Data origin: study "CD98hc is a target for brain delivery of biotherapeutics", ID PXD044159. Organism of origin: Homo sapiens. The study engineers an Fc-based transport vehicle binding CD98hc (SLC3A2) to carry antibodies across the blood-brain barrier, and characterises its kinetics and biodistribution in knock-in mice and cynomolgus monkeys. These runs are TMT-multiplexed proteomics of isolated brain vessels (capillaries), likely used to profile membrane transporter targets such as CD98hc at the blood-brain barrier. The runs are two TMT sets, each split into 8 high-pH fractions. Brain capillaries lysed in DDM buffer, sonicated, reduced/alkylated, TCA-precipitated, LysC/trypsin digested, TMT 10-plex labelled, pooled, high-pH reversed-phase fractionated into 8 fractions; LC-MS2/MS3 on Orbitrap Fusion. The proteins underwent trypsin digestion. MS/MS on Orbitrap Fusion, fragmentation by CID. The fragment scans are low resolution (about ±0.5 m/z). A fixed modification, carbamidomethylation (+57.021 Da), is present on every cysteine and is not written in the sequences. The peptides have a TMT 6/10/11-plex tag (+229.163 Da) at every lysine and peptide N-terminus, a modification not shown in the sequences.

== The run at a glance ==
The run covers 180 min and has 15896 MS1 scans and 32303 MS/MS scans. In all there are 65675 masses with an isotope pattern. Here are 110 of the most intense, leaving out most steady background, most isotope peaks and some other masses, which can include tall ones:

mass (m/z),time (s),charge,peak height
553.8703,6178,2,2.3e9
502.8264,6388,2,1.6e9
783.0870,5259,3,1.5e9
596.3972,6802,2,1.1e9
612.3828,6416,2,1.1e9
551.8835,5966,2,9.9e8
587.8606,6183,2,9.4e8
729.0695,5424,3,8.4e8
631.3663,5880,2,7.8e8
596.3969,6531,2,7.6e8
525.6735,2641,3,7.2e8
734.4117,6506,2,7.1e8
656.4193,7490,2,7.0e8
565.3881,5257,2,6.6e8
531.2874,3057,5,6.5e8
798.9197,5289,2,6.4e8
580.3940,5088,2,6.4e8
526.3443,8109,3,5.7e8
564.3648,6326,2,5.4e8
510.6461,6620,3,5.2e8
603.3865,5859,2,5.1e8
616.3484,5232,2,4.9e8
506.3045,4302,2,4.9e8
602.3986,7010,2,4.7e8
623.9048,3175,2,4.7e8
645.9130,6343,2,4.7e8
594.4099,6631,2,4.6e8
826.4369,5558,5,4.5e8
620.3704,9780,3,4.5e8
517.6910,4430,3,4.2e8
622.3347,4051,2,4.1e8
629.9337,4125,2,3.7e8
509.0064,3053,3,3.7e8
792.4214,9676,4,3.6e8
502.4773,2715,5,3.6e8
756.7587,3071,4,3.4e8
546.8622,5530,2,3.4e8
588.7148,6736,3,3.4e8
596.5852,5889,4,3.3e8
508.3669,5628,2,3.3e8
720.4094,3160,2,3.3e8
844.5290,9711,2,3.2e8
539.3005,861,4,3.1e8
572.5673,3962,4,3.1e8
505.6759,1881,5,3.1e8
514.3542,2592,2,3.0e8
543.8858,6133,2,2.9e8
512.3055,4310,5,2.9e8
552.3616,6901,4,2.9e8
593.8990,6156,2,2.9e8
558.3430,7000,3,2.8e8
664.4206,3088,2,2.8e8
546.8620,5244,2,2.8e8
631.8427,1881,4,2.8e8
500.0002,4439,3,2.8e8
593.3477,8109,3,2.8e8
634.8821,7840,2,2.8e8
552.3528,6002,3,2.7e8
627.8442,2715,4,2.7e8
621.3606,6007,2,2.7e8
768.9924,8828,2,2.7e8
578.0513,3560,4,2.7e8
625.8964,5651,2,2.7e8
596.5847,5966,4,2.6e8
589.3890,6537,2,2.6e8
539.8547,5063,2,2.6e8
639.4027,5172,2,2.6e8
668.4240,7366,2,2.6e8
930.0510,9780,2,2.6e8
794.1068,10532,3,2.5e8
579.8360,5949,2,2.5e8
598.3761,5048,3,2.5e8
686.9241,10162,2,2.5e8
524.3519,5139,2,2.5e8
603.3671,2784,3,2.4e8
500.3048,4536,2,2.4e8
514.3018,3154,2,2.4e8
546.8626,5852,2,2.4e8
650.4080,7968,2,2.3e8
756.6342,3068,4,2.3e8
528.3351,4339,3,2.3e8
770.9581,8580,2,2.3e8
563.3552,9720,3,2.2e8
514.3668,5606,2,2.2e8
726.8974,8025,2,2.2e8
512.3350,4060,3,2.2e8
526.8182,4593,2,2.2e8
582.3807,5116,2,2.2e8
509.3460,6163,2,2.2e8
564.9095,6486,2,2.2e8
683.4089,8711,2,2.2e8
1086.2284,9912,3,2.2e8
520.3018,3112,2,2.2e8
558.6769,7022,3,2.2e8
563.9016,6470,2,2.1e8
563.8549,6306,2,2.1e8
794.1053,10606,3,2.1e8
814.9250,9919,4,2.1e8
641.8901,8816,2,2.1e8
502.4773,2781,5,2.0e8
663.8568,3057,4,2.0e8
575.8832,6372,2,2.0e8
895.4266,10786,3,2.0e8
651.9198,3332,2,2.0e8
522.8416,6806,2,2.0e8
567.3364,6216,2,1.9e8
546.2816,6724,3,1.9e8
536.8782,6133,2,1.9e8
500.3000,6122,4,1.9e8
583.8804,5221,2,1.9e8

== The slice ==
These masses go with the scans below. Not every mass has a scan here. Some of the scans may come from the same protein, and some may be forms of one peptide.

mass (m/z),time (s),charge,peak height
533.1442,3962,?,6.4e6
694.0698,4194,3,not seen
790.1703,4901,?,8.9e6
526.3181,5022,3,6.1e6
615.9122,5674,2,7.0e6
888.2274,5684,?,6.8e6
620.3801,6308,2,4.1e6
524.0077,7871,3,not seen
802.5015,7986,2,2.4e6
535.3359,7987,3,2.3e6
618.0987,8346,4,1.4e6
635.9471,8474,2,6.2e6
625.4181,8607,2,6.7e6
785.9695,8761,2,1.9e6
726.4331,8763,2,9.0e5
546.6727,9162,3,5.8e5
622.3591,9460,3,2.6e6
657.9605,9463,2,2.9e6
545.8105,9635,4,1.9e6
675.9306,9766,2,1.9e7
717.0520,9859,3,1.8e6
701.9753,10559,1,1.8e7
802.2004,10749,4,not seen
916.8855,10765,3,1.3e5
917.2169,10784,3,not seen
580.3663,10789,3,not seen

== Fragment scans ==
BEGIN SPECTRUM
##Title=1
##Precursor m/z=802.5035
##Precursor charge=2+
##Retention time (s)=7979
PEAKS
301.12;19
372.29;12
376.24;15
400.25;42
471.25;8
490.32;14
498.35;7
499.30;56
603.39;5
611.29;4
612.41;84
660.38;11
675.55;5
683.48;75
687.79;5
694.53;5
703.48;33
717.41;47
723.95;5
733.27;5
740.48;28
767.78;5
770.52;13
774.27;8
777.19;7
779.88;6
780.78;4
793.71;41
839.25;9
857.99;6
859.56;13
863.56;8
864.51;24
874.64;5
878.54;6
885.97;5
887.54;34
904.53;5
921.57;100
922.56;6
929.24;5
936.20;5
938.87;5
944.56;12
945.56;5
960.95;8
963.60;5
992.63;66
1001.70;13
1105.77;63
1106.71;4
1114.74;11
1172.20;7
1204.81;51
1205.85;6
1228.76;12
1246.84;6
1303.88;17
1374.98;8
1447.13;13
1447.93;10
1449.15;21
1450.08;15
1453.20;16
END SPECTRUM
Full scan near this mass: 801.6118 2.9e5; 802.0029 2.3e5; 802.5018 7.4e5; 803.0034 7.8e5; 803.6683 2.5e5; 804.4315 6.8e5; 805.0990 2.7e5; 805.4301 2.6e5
Best candidate: AVVLAGFGGLNK (confident, 99%)
Source protein: Synaptic vesicle membrane protein VAT-1 homolog-like (VAT1L, Q9HCJ6)
What each peak is: b1 301.12, a2 372.29, y1 376.24, b2 400.25, a3 471.25, y2 490.32, b3 499.30, y3 603.39, b4 612.41, y4 660.38, b5 683.48, y5 717.41, b6 740.48, parent-H2O(2+) 793.71, a7 859.56, y6 864.51, b7 887.54, y7-NH3 904.53, y7 921.57, y7 iso1 922.56, b8 944.56, b8 iso1 945.56, y8 992.63, b9 1001.70, y9 1105.77, y9 iso1 1106.71, b10 1114.74, y10 1204.81, y10 iso1 1205.85, b11 1228.76, y11 1303.88

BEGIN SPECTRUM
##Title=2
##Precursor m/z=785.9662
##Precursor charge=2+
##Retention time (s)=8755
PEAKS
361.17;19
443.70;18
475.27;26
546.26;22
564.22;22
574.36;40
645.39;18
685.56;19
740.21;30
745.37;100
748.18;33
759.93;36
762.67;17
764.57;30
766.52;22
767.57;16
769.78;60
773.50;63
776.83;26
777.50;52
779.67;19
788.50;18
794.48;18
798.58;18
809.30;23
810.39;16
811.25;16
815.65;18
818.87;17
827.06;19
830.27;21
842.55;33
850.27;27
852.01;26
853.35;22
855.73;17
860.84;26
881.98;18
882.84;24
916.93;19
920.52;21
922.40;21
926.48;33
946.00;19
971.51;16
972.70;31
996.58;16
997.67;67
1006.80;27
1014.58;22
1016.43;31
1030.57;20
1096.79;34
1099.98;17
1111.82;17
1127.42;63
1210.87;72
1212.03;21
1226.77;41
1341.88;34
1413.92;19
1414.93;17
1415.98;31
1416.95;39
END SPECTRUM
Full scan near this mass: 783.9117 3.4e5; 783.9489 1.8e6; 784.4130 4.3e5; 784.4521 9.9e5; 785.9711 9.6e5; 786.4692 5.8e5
Best candidate: MNVAQLQLVLGR (confident, 99%)
Source protein: G-protein-signaling modulator 1 (GPSM1, Q86YR5)
What each peak is: b1 361.17, b2 475.27, b3 574.36, b4 645.39, y6 685.56, b5 773.50, y7 798.58, y8 926.48, b7-H2O 996.58, y9 997.67, b7 1014.58, y10 1096.79, y11 1210.87, y11 iso1 1212.03, b9 1226.77

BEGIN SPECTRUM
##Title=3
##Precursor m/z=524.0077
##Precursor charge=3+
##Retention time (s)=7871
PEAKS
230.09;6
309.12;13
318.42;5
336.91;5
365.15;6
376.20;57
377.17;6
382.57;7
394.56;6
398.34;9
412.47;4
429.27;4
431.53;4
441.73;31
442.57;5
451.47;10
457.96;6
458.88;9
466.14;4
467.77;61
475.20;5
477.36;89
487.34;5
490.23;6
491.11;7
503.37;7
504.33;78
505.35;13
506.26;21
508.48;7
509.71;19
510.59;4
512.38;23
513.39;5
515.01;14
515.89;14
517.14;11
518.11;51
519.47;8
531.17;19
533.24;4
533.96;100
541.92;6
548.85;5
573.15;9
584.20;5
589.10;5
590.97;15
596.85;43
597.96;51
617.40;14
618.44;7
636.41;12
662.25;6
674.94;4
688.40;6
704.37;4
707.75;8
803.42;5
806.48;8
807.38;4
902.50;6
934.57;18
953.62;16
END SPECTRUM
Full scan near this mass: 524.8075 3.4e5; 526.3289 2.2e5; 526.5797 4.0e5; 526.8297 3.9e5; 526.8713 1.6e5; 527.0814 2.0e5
Best candidate: HRLGFLLQK (likely, 80%)
Source protein: Regulator of G-protein signaling 4 (RGS4, P49798), if the peptide is right
What each peak is: y3(2+) 309.12, y1 376.20, y1 iso1 377.17, y6(2+) 467.77, b6(2+) 477.36, y2-NH3 487.34, y2 504.33, b2-NH3 506.26, parent-H2O(3+) 518.11, b7(2+) 533.96, b8(2+) 597.96, y3 617.40, b3 636.41, y6 934.57, b6 953.62

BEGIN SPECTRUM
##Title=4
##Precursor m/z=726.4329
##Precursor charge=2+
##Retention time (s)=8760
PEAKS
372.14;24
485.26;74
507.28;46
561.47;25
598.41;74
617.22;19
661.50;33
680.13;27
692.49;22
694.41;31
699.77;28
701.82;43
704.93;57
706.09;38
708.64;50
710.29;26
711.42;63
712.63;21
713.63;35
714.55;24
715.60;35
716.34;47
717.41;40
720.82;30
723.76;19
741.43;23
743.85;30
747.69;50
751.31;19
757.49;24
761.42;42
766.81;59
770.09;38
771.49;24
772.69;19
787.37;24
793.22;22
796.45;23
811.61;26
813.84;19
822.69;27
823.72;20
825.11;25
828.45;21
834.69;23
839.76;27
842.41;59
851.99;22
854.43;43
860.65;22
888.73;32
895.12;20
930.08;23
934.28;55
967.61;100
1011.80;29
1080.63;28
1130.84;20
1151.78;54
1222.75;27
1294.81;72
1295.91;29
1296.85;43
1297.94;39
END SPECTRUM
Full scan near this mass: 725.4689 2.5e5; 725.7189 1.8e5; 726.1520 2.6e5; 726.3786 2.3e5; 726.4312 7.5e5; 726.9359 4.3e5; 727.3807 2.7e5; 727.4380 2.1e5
Best candidate: AALIIQQYFR (confident, 99%)
Source protein: Unconventional myosin-Vc (MYO5C, Q9NQX4)
What each peak is: b2 372.14, y3 485.26, b4 598.41, b5 711.42, y5 741.43, y6 854.43, y7 or b7 967.61, y8 1080.63, y9 1151.78

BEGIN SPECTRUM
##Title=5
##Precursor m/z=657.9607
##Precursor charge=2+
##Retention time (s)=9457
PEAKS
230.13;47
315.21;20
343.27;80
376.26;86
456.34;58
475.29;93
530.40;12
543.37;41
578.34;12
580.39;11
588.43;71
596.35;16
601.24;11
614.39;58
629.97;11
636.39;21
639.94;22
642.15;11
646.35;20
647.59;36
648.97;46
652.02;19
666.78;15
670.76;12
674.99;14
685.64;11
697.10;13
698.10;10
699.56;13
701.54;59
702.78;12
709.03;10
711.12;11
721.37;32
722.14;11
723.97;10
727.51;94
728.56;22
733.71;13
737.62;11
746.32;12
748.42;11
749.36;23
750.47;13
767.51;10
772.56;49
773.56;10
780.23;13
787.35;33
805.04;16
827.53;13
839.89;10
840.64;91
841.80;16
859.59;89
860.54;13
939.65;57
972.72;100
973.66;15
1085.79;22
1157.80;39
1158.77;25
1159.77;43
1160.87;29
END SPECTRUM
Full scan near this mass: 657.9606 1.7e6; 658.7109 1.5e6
Best candidate: ILSALIVK (confident, 99%)
Source protein: Mitoguardin 1 (MIGA1, Q8NAN2)
What each peak is: a1 315.21, b1 343.27, y1 376.26, b2 456.34, y2 475.29, b3 543.37, y3 588.43, b4-H2O 596.35, b4 614.39, parent-H2O(2+) 648.97, y4 701.54, b5 727.51, b5 iso1 728.56, y5 772.56, y5 iso1 773.56, b6 840.64, b6 iso1 841.80, y6 859.59, y6 iso1 860.54, b7 939.65, y7 972.72, y7 iso1 973.66

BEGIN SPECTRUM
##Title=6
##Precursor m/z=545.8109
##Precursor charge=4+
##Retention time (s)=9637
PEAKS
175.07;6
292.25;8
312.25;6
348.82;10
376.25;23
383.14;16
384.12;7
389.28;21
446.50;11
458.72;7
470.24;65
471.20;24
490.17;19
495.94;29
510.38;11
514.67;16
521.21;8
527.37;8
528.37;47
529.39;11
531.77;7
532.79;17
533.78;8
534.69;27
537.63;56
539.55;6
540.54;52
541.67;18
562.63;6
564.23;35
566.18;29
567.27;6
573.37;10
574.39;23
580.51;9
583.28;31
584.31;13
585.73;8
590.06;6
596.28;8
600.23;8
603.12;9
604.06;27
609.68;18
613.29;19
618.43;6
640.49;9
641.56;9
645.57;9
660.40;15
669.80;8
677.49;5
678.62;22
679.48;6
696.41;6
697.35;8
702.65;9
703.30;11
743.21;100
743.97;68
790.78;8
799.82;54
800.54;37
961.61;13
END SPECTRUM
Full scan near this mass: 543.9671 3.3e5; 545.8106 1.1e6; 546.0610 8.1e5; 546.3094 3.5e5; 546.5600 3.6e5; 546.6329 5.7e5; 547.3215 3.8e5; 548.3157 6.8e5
Best candidate: LLALHNVSFMELLSAHR (confident, 99%)
Source protein: Protein PML (PML, P29590)
What each peak is: y1 175.07, y5(2+) 292.25, y2 312.25, y6(2+) 348.82, y3 383.14, b5(2+) 389.28, b6(2+) 446.50, y4 470.24, y4 iso1 471.20, b7(2+) 495.94, b3 527.37, b8(2+) 539.55, y5 583.28, y5 iso1 584.31, y10(2+) 596.28, b9-H2O(2+) 604.06, b9(2+) or y16(3+) 613.29, b4 640.49, y11(2+) 645.57, b10(2+) 678.62, y6 696.41, y12(2+) 702.65, b11(2+) 743.21, b12(2+) 799.82

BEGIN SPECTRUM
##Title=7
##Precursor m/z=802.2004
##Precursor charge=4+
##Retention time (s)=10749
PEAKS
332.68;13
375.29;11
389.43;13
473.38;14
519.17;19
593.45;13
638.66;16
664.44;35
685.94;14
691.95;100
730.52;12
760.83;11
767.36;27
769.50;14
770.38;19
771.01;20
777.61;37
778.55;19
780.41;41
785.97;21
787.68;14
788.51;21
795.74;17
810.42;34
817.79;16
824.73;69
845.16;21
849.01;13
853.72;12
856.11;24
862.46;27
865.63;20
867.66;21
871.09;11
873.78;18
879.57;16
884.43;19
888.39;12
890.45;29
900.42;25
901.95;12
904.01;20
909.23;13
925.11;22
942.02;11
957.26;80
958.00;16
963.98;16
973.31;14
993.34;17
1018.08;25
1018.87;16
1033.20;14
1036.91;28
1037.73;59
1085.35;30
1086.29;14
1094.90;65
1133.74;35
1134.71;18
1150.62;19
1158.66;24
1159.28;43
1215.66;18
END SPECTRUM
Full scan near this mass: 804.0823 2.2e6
Best candidate: HILAILQDCPSLRPPIDHLCELLPR (probable, 90%)
Source protein: NADPH--cytochrome P450 reductase (POR, P16435)
What each peak is: b5(2+) 389.43, b3 593.45, b4 664.44, y17(3+) 691.95, y6-H2O or b18(3+) 769.50, y6-NH3 770.38, b5 777.61, b5 iso1 778.55, y20(3+) 810.42, b6 890.45, y7 900.42, y16(2+) 957.26, b17(2+) 1085.35, y18(2+) 1094.90, b8 1133.74, b8 iso1 1134.71, y19(2+) 1158.66

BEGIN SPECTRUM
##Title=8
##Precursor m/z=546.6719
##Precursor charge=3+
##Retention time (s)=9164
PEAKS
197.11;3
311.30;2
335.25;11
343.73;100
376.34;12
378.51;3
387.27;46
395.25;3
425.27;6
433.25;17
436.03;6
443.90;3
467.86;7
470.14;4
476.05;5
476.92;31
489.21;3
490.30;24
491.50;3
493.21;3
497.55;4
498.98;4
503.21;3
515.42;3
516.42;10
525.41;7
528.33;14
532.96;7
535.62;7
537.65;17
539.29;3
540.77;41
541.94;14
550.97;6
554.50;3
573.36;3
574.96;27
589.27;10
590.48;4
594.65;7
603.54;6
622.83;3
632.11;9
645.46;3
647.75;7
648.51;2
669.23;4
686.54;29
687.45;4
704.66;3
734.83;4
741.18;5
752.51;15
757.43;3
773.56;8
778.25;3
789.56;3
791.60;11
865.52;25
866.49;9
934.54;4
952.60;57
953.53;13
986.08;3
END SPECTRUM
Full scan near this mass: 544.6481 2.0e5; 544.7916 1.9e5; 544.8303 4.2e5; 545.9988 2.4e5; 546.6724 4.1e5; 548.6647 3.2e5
Best candidate: VLFYISPVNK (confident, 99%)
Source protein: Late secretory pathway protein AVL9 homolog (AVL9, Q8NBF6)
What each peak is: y4(2+) 343.73, y1 376.34, y5(2+) 387.27, b5(2+) 433.25, y6(2+) 443.90, b6(2+) 476.92, y2 490.30, y2 iso1 491.50, b7-H2O(2+) or y7-H2O(2+) 516.42, parent-H2O(3+) 540.77, b8(2+) 574.96, y3 or b3 589.27, b9(2+) 632.11, y4 686.54, y4 iso1 687.45, b4 752.51, y5 773.56, b5 865.52, b5 iso1 866.49, b6-H2O 934.54, b6 952.60, b6 iso1 953.53

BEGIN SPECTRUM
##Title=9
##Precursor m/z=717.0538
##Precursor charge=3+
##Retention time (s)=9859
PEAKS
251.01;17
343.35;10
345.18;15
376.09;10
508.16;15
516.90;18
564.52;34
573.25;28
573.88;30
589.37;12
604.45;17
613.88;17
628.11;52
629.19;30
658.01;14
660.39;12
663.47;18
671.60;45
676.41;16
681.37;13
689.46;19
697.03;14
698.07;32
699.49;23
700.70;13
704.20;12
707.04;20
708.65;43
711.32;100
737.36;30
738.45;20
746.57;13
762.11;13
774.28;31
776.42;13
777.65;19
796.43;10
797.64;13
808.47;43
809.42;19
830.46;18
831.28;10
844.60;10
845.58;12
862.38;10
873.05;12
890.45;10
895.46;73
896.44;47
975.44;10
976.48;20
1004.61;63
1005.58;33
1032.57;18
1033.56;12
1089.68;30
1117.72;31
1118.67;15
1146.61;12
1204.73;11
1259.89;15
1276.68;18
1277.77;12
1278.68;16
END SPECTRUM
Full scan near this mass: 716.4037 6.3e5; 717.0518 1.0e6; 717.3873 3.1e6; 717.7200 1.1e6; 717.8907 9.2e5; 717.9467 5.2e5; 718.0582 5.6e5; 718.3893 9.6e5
Best candidate: LSQAFIDLHSAGNMLFR (confident, 99%)
Source protein: E3 ubiquitin-protein ligase RNF213 (RNF213, Q63HN8)
What each peak is: b1 343.35, y9(3+) 345.18, y9(2+) 516.90, y10(2+) 573.25, b9(2+) 628.11, b10(2+) 671.60, b11-H2O(2+) 698.07, b11(2+) 707.04, parent-H2O(3+) 711.32, y6 737.36, b5 776.42, y14(2+) 796.43, y7 808.47, y7 iso1 809.42, y8 895.46, y8 iso1 896.44, b7 1004.61, b7 iso1 1005.58, y9 1032.57, y9 iso1 1033.56, b8 1117.72, b8 iso1 1118.67

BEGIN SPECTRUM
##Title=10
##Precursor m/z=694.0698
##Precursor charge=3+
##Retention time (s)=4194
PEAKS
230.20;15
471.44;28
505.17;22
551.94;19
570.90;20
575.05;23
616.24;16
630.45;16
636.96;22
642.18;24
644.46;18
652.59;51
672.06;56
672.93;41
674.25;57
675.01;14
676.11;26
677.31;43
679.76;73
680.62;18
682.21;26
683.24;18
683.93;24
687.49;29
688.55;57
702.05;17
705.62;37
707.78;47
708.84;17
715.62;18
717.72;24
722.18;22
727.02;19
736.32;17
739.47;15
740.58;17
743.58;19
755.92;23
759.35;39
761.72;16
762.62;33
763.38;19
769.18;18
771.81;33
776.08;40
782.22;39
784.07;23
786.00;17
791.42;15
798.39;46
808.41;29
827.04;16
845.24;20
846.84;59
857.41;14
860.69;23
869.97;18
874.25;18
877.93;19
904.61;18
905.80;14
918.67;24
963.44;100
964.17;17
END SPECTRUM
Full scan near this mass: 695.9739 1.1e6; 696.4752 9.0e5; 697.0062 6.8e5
Best candidate: unidentified

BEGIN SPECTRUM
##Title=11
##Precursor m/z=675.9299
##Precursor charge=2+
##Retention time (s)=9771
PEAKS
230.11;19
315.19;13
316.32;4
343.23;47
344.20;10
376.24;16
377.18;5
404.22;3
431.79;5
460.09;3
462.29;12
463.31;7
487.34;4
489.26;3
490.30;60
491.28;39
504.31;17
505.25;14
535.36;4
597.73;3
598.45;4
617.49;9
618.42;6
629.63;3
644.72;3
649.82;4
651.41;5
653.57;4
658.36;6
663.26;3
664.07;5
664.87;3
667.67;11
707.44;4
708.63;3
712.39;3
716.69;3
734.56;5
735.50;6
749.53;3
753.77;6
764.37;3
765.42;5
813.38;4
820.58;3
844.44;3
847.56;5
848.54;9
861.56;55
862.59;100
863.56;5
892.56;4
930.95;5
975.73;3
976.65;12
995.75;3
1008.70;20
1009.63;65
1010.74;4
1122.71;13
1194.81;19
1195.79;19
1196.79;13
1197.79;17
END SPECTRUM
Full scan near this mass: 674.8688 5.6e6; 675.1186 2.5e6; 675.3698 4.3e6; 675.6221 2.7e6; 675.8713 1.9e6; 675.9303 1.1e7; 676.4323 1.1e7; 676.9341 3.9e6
Best candidate: LFPFLQK (possible, 50%); or LFPFIQK (possible, 50%)
Leucine and isoleucine cannot be told apart here.
Source protein: Endothelin-1 receptor (EDNRA, P25101) (or a close relative)
What each peak is, assuming the first: a1 315.19, b1 343.23, y1 376.24, y1 iso1 377.18, a2 462.29, y2-NH3 487.34, b2 490.30, y2 504.31, y3 617.49, parent-NH3(2+) 667.67, b4 734.56, y5-NH3 844.44, b5 847.56, y5 861.56, y6 1008.70

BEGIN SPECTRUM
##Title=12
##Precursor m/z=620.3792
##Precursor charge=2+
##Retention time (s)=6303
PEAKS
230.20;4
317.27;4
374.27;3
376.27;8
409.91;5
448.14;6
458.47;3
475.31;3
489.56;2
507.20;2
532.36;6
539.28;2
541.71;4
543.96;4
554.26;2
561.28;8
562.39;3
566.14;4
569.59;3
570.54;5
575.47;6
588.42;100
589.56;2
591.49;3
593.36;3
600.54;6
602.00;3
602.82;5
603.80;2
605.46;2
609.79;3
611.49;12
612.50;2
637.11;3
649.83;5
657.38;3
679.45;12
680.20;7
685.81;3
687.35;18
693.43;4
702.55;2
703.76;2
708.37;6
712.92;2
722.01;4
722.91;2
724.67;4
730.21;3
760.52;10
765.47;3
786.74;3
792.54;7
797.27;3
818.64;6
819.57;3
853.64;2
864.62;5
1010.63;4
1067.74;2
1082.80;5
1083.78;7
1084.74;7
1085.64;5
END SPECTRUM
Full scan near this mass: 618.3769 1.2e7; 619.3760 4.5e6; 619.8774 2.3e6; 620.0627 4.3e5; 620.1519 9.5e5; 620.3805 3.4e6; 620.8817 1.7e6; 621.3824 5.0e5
Best candidate: SMIFGVK (confident, 99%)
Source protein: Kinase suppressor of Ras 1 (KSR1, Q8IVT5)
What each peak is: b1 317.27, y1 376.27, b2 448.14, y2 475.31, y3 532.36, b3 561.28, b3 iso1 562.39, parent-H2O(2+) 611.49, y4 679.45, b4 708.37, b5 765.47, y5 792.54, b6 864.62

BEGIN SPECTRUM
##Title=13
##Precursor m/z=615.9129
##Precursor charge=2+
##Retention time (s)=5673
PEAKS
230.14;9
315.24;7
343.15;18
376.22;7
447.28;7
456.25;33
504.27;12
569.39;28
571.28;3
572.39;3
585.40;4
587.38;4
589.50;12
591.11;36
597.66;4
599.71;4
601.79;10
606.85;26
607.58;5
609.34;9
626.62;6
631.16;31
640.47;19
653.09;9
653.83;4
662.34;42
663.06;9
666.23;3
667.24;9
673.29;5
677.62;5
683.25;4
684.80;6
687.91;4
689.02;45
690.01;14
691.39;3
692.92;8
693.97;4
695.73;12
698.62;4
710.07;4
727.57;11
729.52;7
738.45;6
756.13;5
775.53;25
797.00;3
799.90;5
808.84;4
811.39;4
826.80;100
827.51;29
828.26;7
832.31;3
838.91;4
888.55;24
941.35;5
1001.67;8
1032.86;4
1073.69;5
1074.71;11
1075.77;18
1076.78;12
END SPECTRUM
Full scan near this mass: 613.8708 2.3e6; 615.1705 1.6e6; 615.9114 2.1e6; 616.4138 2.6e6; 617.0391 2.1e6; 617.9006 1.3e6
Best candidate: LLLASGAK (confident, 99%)
Source protein: Ankyrin repeat domain-containing protein 29 (ANKRD29, Q8N6D5)
What each peak is: a1 315.24, b1 343.15, y1 376.22, y2 447.28, b2 456.25, y3 504.27, b3 569.39, y4 591.11, parent-H2O(2+) 606.85, b4 640.47, y5 662.34, b5 727.57, y6 775.53, a7 827.51, y7 888.55

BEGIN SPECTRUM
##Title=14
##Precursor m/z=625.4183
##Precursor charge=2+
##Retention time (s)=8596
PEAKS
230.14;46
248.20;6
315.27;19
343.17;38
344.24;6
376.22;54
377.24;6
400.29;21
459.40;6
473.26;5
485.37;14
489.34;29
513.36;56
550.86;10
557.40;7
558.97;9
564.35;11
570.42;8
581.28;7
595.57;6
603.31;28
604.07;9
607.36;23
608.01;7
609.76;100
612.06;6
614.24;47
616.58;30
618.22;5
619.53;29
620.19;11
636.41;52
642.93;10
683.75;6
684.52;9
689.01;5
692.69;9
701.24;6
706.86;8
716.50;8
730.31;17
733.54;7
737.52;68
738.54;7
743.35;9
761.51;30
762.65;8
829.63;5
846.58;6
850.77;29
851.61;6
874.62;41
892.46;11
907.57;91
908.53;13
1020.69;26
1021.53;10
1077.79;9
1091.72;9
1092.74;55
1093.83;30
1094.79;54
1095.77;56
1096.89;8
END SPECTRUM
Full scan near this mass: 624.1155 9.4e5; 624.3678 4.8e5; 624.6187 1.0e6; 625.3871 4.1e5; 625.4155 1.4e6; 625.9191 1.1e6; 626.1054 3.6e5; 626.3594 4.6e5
Best candidate: LGLTFLK (possible, 50%); or IGITFLK (possible, 50%)
Leucine and isoleucine cannot be told apart here.
Source protein: Tubulin-specific chaperone D (TBCD, Q9BTW9) (or a close relative)
What each peak is, assuming the first: a1 315.27, b1 343.17, y1 376.22, y1 iso1 377.24, b2 400.29, a3 485.37, y2 489.34, b3 513.36, parent-H2O(2+) 616.58, y3 636.41, a5 733.54, y4 737.52, y4 iso1 738.54, b5 761.51, b5 iso1 762.65, a6 846.58, b6 874.62, y6 907.57, y6 iso1 908.53

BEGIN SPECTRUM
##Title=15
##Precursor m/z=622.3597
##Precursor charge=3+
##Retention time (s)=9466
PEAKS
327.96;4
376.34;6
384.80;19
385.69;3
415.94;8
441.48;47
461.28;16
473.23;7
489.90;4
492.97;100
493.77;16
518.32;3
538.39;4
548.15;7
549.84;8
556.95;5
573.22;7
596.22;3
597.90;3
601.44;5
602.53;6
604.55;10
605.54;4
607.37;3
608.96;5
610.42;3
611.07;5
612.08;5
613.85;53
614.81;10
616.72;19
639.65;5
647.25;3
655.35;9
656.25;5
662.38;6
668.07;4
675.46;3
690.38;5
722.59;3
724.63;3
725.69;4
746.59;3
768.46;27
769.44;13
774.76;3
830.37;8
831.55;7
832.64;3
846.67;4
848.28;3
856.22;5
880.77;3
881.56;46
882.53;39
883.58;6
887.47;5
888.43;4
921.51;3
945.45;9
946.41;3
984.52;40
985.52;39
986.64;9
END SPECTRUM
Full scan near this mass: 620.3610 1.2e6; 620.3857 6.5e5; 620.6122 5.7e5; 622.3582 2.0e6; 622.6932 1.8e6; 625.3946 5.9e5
Best candidate: PQTVILPGPAPWGFR (confident, 99%)
Source protein: PDZ and LIM domain protein 3 (PDLIM3, Q53GG5)
What each peak is: b5(2+) 384.80, b6(2+) 441.48, y9(2+) 492.97, b8(2+) 518.32, parent-H2O(3+) 616.72, b4 or y12(2+) 655.35, y5 662.38, b5 768.46, b5 iso1 769.44, y7 830.37, b6 881.56, y8 887.47, y9 984.52

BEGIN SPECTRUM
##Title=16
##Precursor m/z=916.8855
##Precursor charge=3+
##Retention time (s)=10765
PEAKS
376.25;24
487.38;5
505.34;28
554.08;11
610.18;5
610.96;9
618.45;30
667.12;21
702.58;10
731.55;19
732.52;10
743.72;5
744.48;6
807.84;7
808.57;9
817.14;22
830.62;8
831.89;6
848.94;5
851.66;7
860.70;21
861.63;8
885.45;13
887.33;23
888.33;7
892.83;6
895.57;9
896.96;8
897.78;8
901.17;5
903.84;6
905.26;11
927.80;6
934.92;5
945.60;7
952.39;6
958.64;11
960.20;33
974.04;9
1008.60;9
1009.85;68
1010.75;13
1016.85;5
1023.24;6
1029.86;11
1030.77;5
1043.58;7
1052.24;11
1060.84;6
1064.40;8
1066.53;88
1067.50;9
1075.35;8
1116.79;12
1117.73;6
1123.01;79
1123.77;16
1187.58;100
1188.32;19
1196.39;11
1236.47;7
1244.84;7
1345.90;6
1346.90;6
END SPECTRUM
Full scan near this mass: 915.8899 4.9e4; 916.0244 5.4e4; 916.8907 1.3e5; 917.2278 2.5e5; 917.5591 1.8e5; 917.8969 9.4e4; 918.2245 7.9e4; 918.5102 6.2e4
Best candidate: IISQHQAVIIATQSAQVLLEK (confident, 99%)
Source protein: Dystonin (DST, Q03001)
What each peak is: y1 376.25, y2-H2O 487.38, y2 505.34, b8(2+) 554.08, y3 618.45, b10(2+) 667.12, b11(2+) 702.58, y4 731.55, y4 iso1 732.52, b5 808.57, b13(2+) 817.14, y5 830.62, b14-H2O(2+) 851.66, b14(2+) 860.70, y6 958.64, b16(2+) 960.20, b17(2+) 1009.85, b18(2+) 1066.53, y8 1116.79, y8 iso1 1117.73, b19(2+) 1123.01, b20(2+) 1187.58, y9 1244.84, y10 1345.90, y10 iso1 1346.90

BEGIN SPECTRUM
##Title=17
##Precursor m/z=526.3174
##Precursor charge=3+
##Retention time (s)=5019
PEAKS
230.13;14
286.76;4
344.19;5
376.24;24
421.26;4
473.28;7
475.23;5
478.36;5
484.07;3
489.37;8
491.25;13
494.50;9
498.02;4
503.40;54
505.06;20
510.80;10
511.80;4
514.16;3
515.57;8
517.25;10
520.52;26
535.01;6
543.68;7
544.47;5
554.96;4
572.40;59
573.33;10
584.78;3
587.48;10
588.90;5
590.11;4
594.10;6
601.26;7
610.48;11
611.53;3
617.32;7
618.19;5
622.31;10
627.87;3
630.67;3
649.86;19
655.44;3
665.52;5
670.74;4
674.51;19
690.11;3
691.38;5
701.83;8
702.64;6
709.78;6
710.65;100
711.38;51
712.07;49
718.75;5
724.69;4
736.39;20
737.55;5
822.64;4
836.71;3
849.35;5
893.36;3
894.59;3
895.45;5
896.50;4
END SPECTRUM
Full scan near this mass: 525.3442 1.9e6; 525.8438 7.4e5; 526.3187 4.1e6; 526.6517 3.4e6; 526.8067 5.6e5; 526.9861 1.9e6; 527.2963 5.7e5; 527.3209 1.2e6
Best candidate: NFMNIRPVK (confident, 99%)
Source protein: 2'-5'-oligoadenylate synthase 3 (OAS3, Q9Y6K5)
What each peak is: b1 344.19, y1 376.24, y5(2+) 421.26, b2-H2O 473.28, y2 475.23, y6(2+) 478.36, b2 491.25, b6-H2O(2+) 494.50, b6(2+) 503.40, parent-H2O(3+) 520.52, y3 572.40, y3 iso1 573.33, y8(2+) 617.32, b3 622.31, b4 736.39, b4 iso1 737.55, b5 849.35

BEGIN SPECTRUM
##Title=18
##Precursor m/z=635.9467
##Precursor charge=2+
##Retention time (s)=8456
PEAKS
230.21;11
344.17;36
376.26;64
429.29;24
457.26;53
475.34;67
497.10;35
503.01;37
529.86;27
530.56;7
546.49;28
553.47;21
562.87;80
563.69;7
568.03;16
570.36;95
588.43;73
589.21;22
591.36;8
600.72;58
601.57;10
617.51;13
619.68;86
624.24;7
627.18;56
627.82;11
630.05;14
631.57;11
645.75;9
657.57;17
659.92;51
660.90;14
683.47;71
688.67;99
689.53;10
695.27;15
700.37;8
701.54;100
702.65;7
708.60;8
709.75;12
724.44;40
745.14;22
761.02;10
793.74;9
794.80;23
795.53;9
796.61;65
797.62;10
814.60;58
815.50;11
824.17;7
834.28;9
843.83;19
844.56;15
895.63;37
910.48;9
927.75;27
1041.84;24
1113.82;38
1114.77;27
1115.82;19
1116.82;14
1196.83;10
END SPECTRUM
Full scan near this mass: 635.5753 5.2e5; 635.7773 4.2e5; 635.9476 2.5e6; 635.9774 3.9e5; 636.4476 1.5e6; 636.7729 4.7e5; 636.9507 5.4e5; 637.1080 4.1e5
Best candidate: NLILLVK (confident, 99%)
Source protein: 2'-5'-oligoadenylate synthase 3 (OAS3, Q9Y6K5)
What each peak is: b1 344.17, y1 376.26, a2 429.29, b2 457.26, y2 475.34, b3-NH3 553.47, b3 570.36, y3 588.43, parent-H2O(2+) 627.18, b4 683.47, y4 701.54, y4 iso1 702.65, b5 796.61, b5 iso1 797.62, y5 814.60, y5 iso1 815.50, b6 895.63, y6 927.75

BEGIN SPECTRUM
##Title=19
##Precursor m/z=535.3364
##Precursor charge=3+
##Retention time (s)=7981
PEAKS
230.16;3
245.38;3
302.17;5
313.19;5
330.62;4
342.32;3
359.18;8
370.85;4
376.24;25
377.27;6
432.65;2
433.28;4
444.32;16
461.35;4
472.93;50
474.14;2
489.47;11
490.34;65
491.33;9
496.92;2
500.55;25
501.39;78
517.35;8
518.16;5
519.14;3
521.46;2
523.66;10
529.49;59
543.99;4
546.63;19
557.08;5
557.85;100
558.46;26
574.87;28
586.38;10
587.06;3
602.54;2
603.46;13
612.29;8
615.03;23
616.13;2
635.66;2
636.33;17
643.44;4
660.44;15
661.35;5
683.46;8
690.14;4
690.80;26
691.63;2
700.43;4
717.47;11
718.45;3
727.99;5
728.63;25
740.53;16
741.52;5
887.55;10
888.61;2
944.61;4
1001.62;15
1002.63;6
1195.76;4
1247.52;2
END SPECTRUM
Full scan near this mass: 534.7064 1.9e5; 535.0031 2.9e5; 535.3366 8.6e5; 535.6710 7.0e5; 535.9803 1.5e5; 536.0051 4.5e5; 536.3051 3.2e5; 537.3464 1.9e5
Same neutral mass as scan 1, in a different charge state and at about the same time. Recurring here: that scan's b7, b8, b9, y1, y2, y3, y4 and y5.
Best candidate: AVVLAGFGGLNK (confident, 99%)
Source protein: Synaptic vesicle membrane protein VAT-1 homolog-like (VAT1L, Q9HCJ6)
What each peak is: y3(2+) 302.17, b6(2+) 370.85, y1 376.24, y1 iso1 377.27, b7(2+) 444.32, y7(2+) 461.35, b8(2+) 472.93, y2 490.34, y2 iso1 491.33, y8(2+) 496.92, b9(2+) 501.39, parent-H2O(3+) 529.49, b10(2+) 557.85, y3-NH3 586.38, y3 603.46, b11(2+) 615.03, y4 660.44, y4 iso1 661.35, b5 683.46, y5-NH3 700.43, y5 717.47, y5 iso1 718.45, b6 740.53, b6 iso1 741.52, b7 887.55, b7 iso1 888.61, b8 944.61, b9 1001.62, b9 iso1 1002.63

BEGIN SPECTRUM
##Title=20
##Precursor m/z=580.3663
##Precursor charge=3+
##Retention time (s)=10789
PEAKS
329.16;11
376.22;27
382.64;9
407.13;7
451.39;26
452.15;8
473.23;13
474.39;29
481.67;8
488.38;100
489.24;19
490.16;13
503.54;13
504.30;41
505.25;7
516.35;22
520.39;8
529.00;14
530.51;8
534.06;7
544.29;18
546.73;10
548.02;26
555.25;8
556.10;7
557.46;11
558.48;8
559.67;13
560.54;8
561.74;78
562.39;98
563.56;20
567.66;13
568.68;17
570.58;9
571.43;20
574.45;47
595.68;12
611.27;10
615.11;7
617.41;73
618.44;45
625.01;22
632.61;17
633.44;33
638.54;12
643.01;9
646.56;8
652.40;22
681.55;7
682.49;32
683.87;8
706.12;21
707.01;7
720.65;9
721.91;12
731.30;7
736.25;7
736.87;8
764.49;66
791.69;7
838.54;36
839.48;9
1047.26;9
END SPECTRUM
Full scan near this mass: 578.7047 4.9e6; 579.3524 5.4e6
Best candidate: VPILWHFLQK (confident, 99%)
Source protein: E3 ubiquitin-protein ligase RNF213 (RNF213, Q63HN8)
What each peak is: b1 329.16, y1 376.22, y5(2+) 451.39, b6(2+) 488.38, y2 504.30, y2 iso1 505.25, y6(2+) 544.29, b7(2+) 561.74, parent-H2O(3+) 574.45, y3 617.41, b4 652.40, b9(2+) 682.49, y9(2+) 706.12, y4 764.49, b5 838.54, b5 iso1 839.48

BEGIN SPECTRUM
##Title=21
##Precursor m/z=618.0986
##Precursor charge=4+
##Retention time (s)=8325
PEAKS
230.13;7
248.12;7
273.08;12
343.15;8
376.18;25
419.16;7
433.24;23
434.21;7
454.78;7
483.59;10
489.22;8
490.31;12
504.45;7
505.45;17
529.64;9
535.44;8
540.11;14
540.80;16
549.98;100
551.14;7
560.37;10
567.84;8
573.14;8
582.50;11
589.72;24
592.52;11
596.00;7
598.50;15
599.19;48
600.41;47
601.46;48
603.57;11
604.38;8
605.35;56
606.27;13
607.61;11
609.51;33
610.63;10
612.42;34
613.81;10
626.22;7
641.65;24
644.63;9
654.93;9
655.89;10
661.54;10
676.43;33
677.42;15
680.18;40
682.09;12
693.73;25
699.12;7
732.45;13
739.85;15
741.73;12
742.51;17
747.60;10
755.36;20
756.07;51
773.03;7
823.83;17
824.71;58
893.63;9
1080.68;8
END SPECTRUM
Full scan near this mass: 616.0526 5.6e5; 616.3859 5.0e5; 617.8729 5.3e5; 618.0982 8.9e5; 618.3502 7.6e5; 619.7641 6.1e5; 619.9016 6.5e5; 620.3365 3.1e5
Best candidate: unidentified

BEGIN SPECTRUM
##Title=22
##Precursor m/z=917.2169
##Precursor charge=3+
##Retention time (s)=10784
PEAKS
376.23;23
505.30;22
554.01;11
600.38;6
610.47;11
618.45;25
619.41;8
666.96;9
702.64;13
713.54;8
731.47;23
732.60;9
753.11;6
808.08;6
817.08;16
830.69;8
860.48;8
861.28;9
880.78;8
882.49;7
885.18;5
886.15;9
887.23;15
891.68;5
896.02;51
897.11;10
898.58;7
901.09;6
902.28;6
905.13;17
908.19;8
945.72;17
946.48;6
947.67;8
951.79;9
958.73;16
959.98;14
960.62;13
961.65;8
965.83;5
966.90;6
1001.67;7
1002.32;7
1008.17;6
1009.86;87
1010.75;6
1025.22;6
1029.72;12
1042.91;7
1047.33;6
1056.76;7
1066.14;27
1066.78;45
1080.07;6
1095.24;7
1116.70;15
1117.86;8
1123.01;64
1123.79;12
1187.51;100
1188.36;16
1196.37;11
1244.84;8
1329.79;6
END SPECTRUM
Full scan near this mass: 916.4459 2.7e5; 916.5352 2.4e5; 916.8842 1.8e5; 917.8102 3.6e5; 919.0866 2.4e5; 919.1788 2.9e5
Best candidate: IISQHQAVIIATQSAQVLLEK picked at isotope +1 (confident, 99%)
Source protein: Dystonin (DST, Q03001)
What each peak is: y1 376.23, y2 505.30, b8(2+) 554.01, y3-H2O 600.38, b9(2+) 610.47, y3 618.45, y3 iso1 619.41, b10(2+) 666.96, b11(2+) 702.64, y4-H2O 713.54, y4 731.47, y4 iso1 732.60, b12(2+) 753.11, b13-H2O(2+) 808.08, b13(2+) 817.08, y5 830.69, b14(2+) 860.48, b15-H2O(2+) 887.23, b15(2+) 896.02, y6 958.73, b16(2+) 959.98, b17(2+) 1009.86, y7 1029.72, b18(2+) 1066.14, y8 1116.70, y8 iso1 1117.86, b19(2+) 1123.01, b20(2+) 1187.51, y9 1244.84

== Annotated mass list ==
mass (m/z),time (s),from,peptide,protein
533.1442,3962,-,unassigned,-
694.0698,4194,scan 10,unassigned,-
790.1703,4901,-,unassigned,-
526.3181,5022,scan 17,NFMNIRPVK,OAS3
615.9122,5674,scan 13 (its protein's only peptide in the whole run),LLLASGAK,ANKRD29 (rests on one peptide)
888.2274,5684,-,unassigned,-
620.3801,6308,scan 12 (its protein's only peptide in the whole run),SMIFGVK,KSR1 (rests on one peptide)
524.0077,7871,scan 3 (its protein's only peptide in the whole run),HRLGFLLQK (uncertain),"RGS4, if the peptide is right (rests on one peptide)"
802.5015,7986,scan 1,AVVLAGFGGLNK,VAT1L
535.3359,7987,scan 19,AVVLAGFGGLNK,VAT1L
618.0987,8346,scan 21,unassigned,-
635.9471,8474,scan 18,NLILLVK,OAS3
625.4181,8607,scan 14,LGLTFLK (I or L uncertain),TBCD (or a close relative)
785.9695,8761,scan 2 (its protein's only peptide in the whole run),MNVAQLQLVLGR,GPSM1 (rests on one peptide)
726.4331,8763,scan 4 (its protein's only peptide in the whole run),AALIIQQYFR,MYO5C (rests on one peptide)
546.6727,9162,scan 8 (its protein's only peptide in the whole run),VLFYISPVNK,AVL9 (rests on one peptide)
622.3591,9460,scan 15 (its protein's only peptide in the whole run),PQTVILPGPAPWGFR,PDLIM3 (rests on one peptide)
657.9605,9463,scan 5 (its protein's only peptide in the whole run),ILSALIVK,MIGA1 (rests on one peptide)
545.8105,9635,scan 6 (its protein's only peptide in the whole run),LLALHNVSFMELLSAHR,PML (rests on one peptide)
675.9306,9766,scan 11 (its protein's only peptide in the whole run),LFPFLQK (I or L uncertain),EDNRA (or a close relative) (rests on one peptide)
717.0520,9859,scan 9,LSQAFIDLHSAGNMLFR,RNF213
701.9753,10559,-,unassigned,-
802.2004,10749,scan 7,HILAILQDCPSLRPPIDHLCELLPR,POR
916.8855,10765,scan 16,IISQHQAVIIATQSAQVLLEK,DST
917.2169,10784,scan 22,IISQHQAVIIATQSAQVLLEK picked at isotope +1,DST
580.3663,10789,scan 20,VPILWHFLQK,RNF213

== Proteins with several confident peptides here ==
- Scans 9 and 20: 2 peptides of E3 ubiquitin-protein ligase RNF213 (RNF213, Q63HN8). These scans cover residues 1619-1635 and 4765-4774 of its 5207 residues.
- Scans 17 and 18: 2 peptides of 2'-5'-oligoadenylate synthase 3 (OAS3, Q9Y6K5). These scans cover residues 201-207 and 589-597 of its 1087 residues.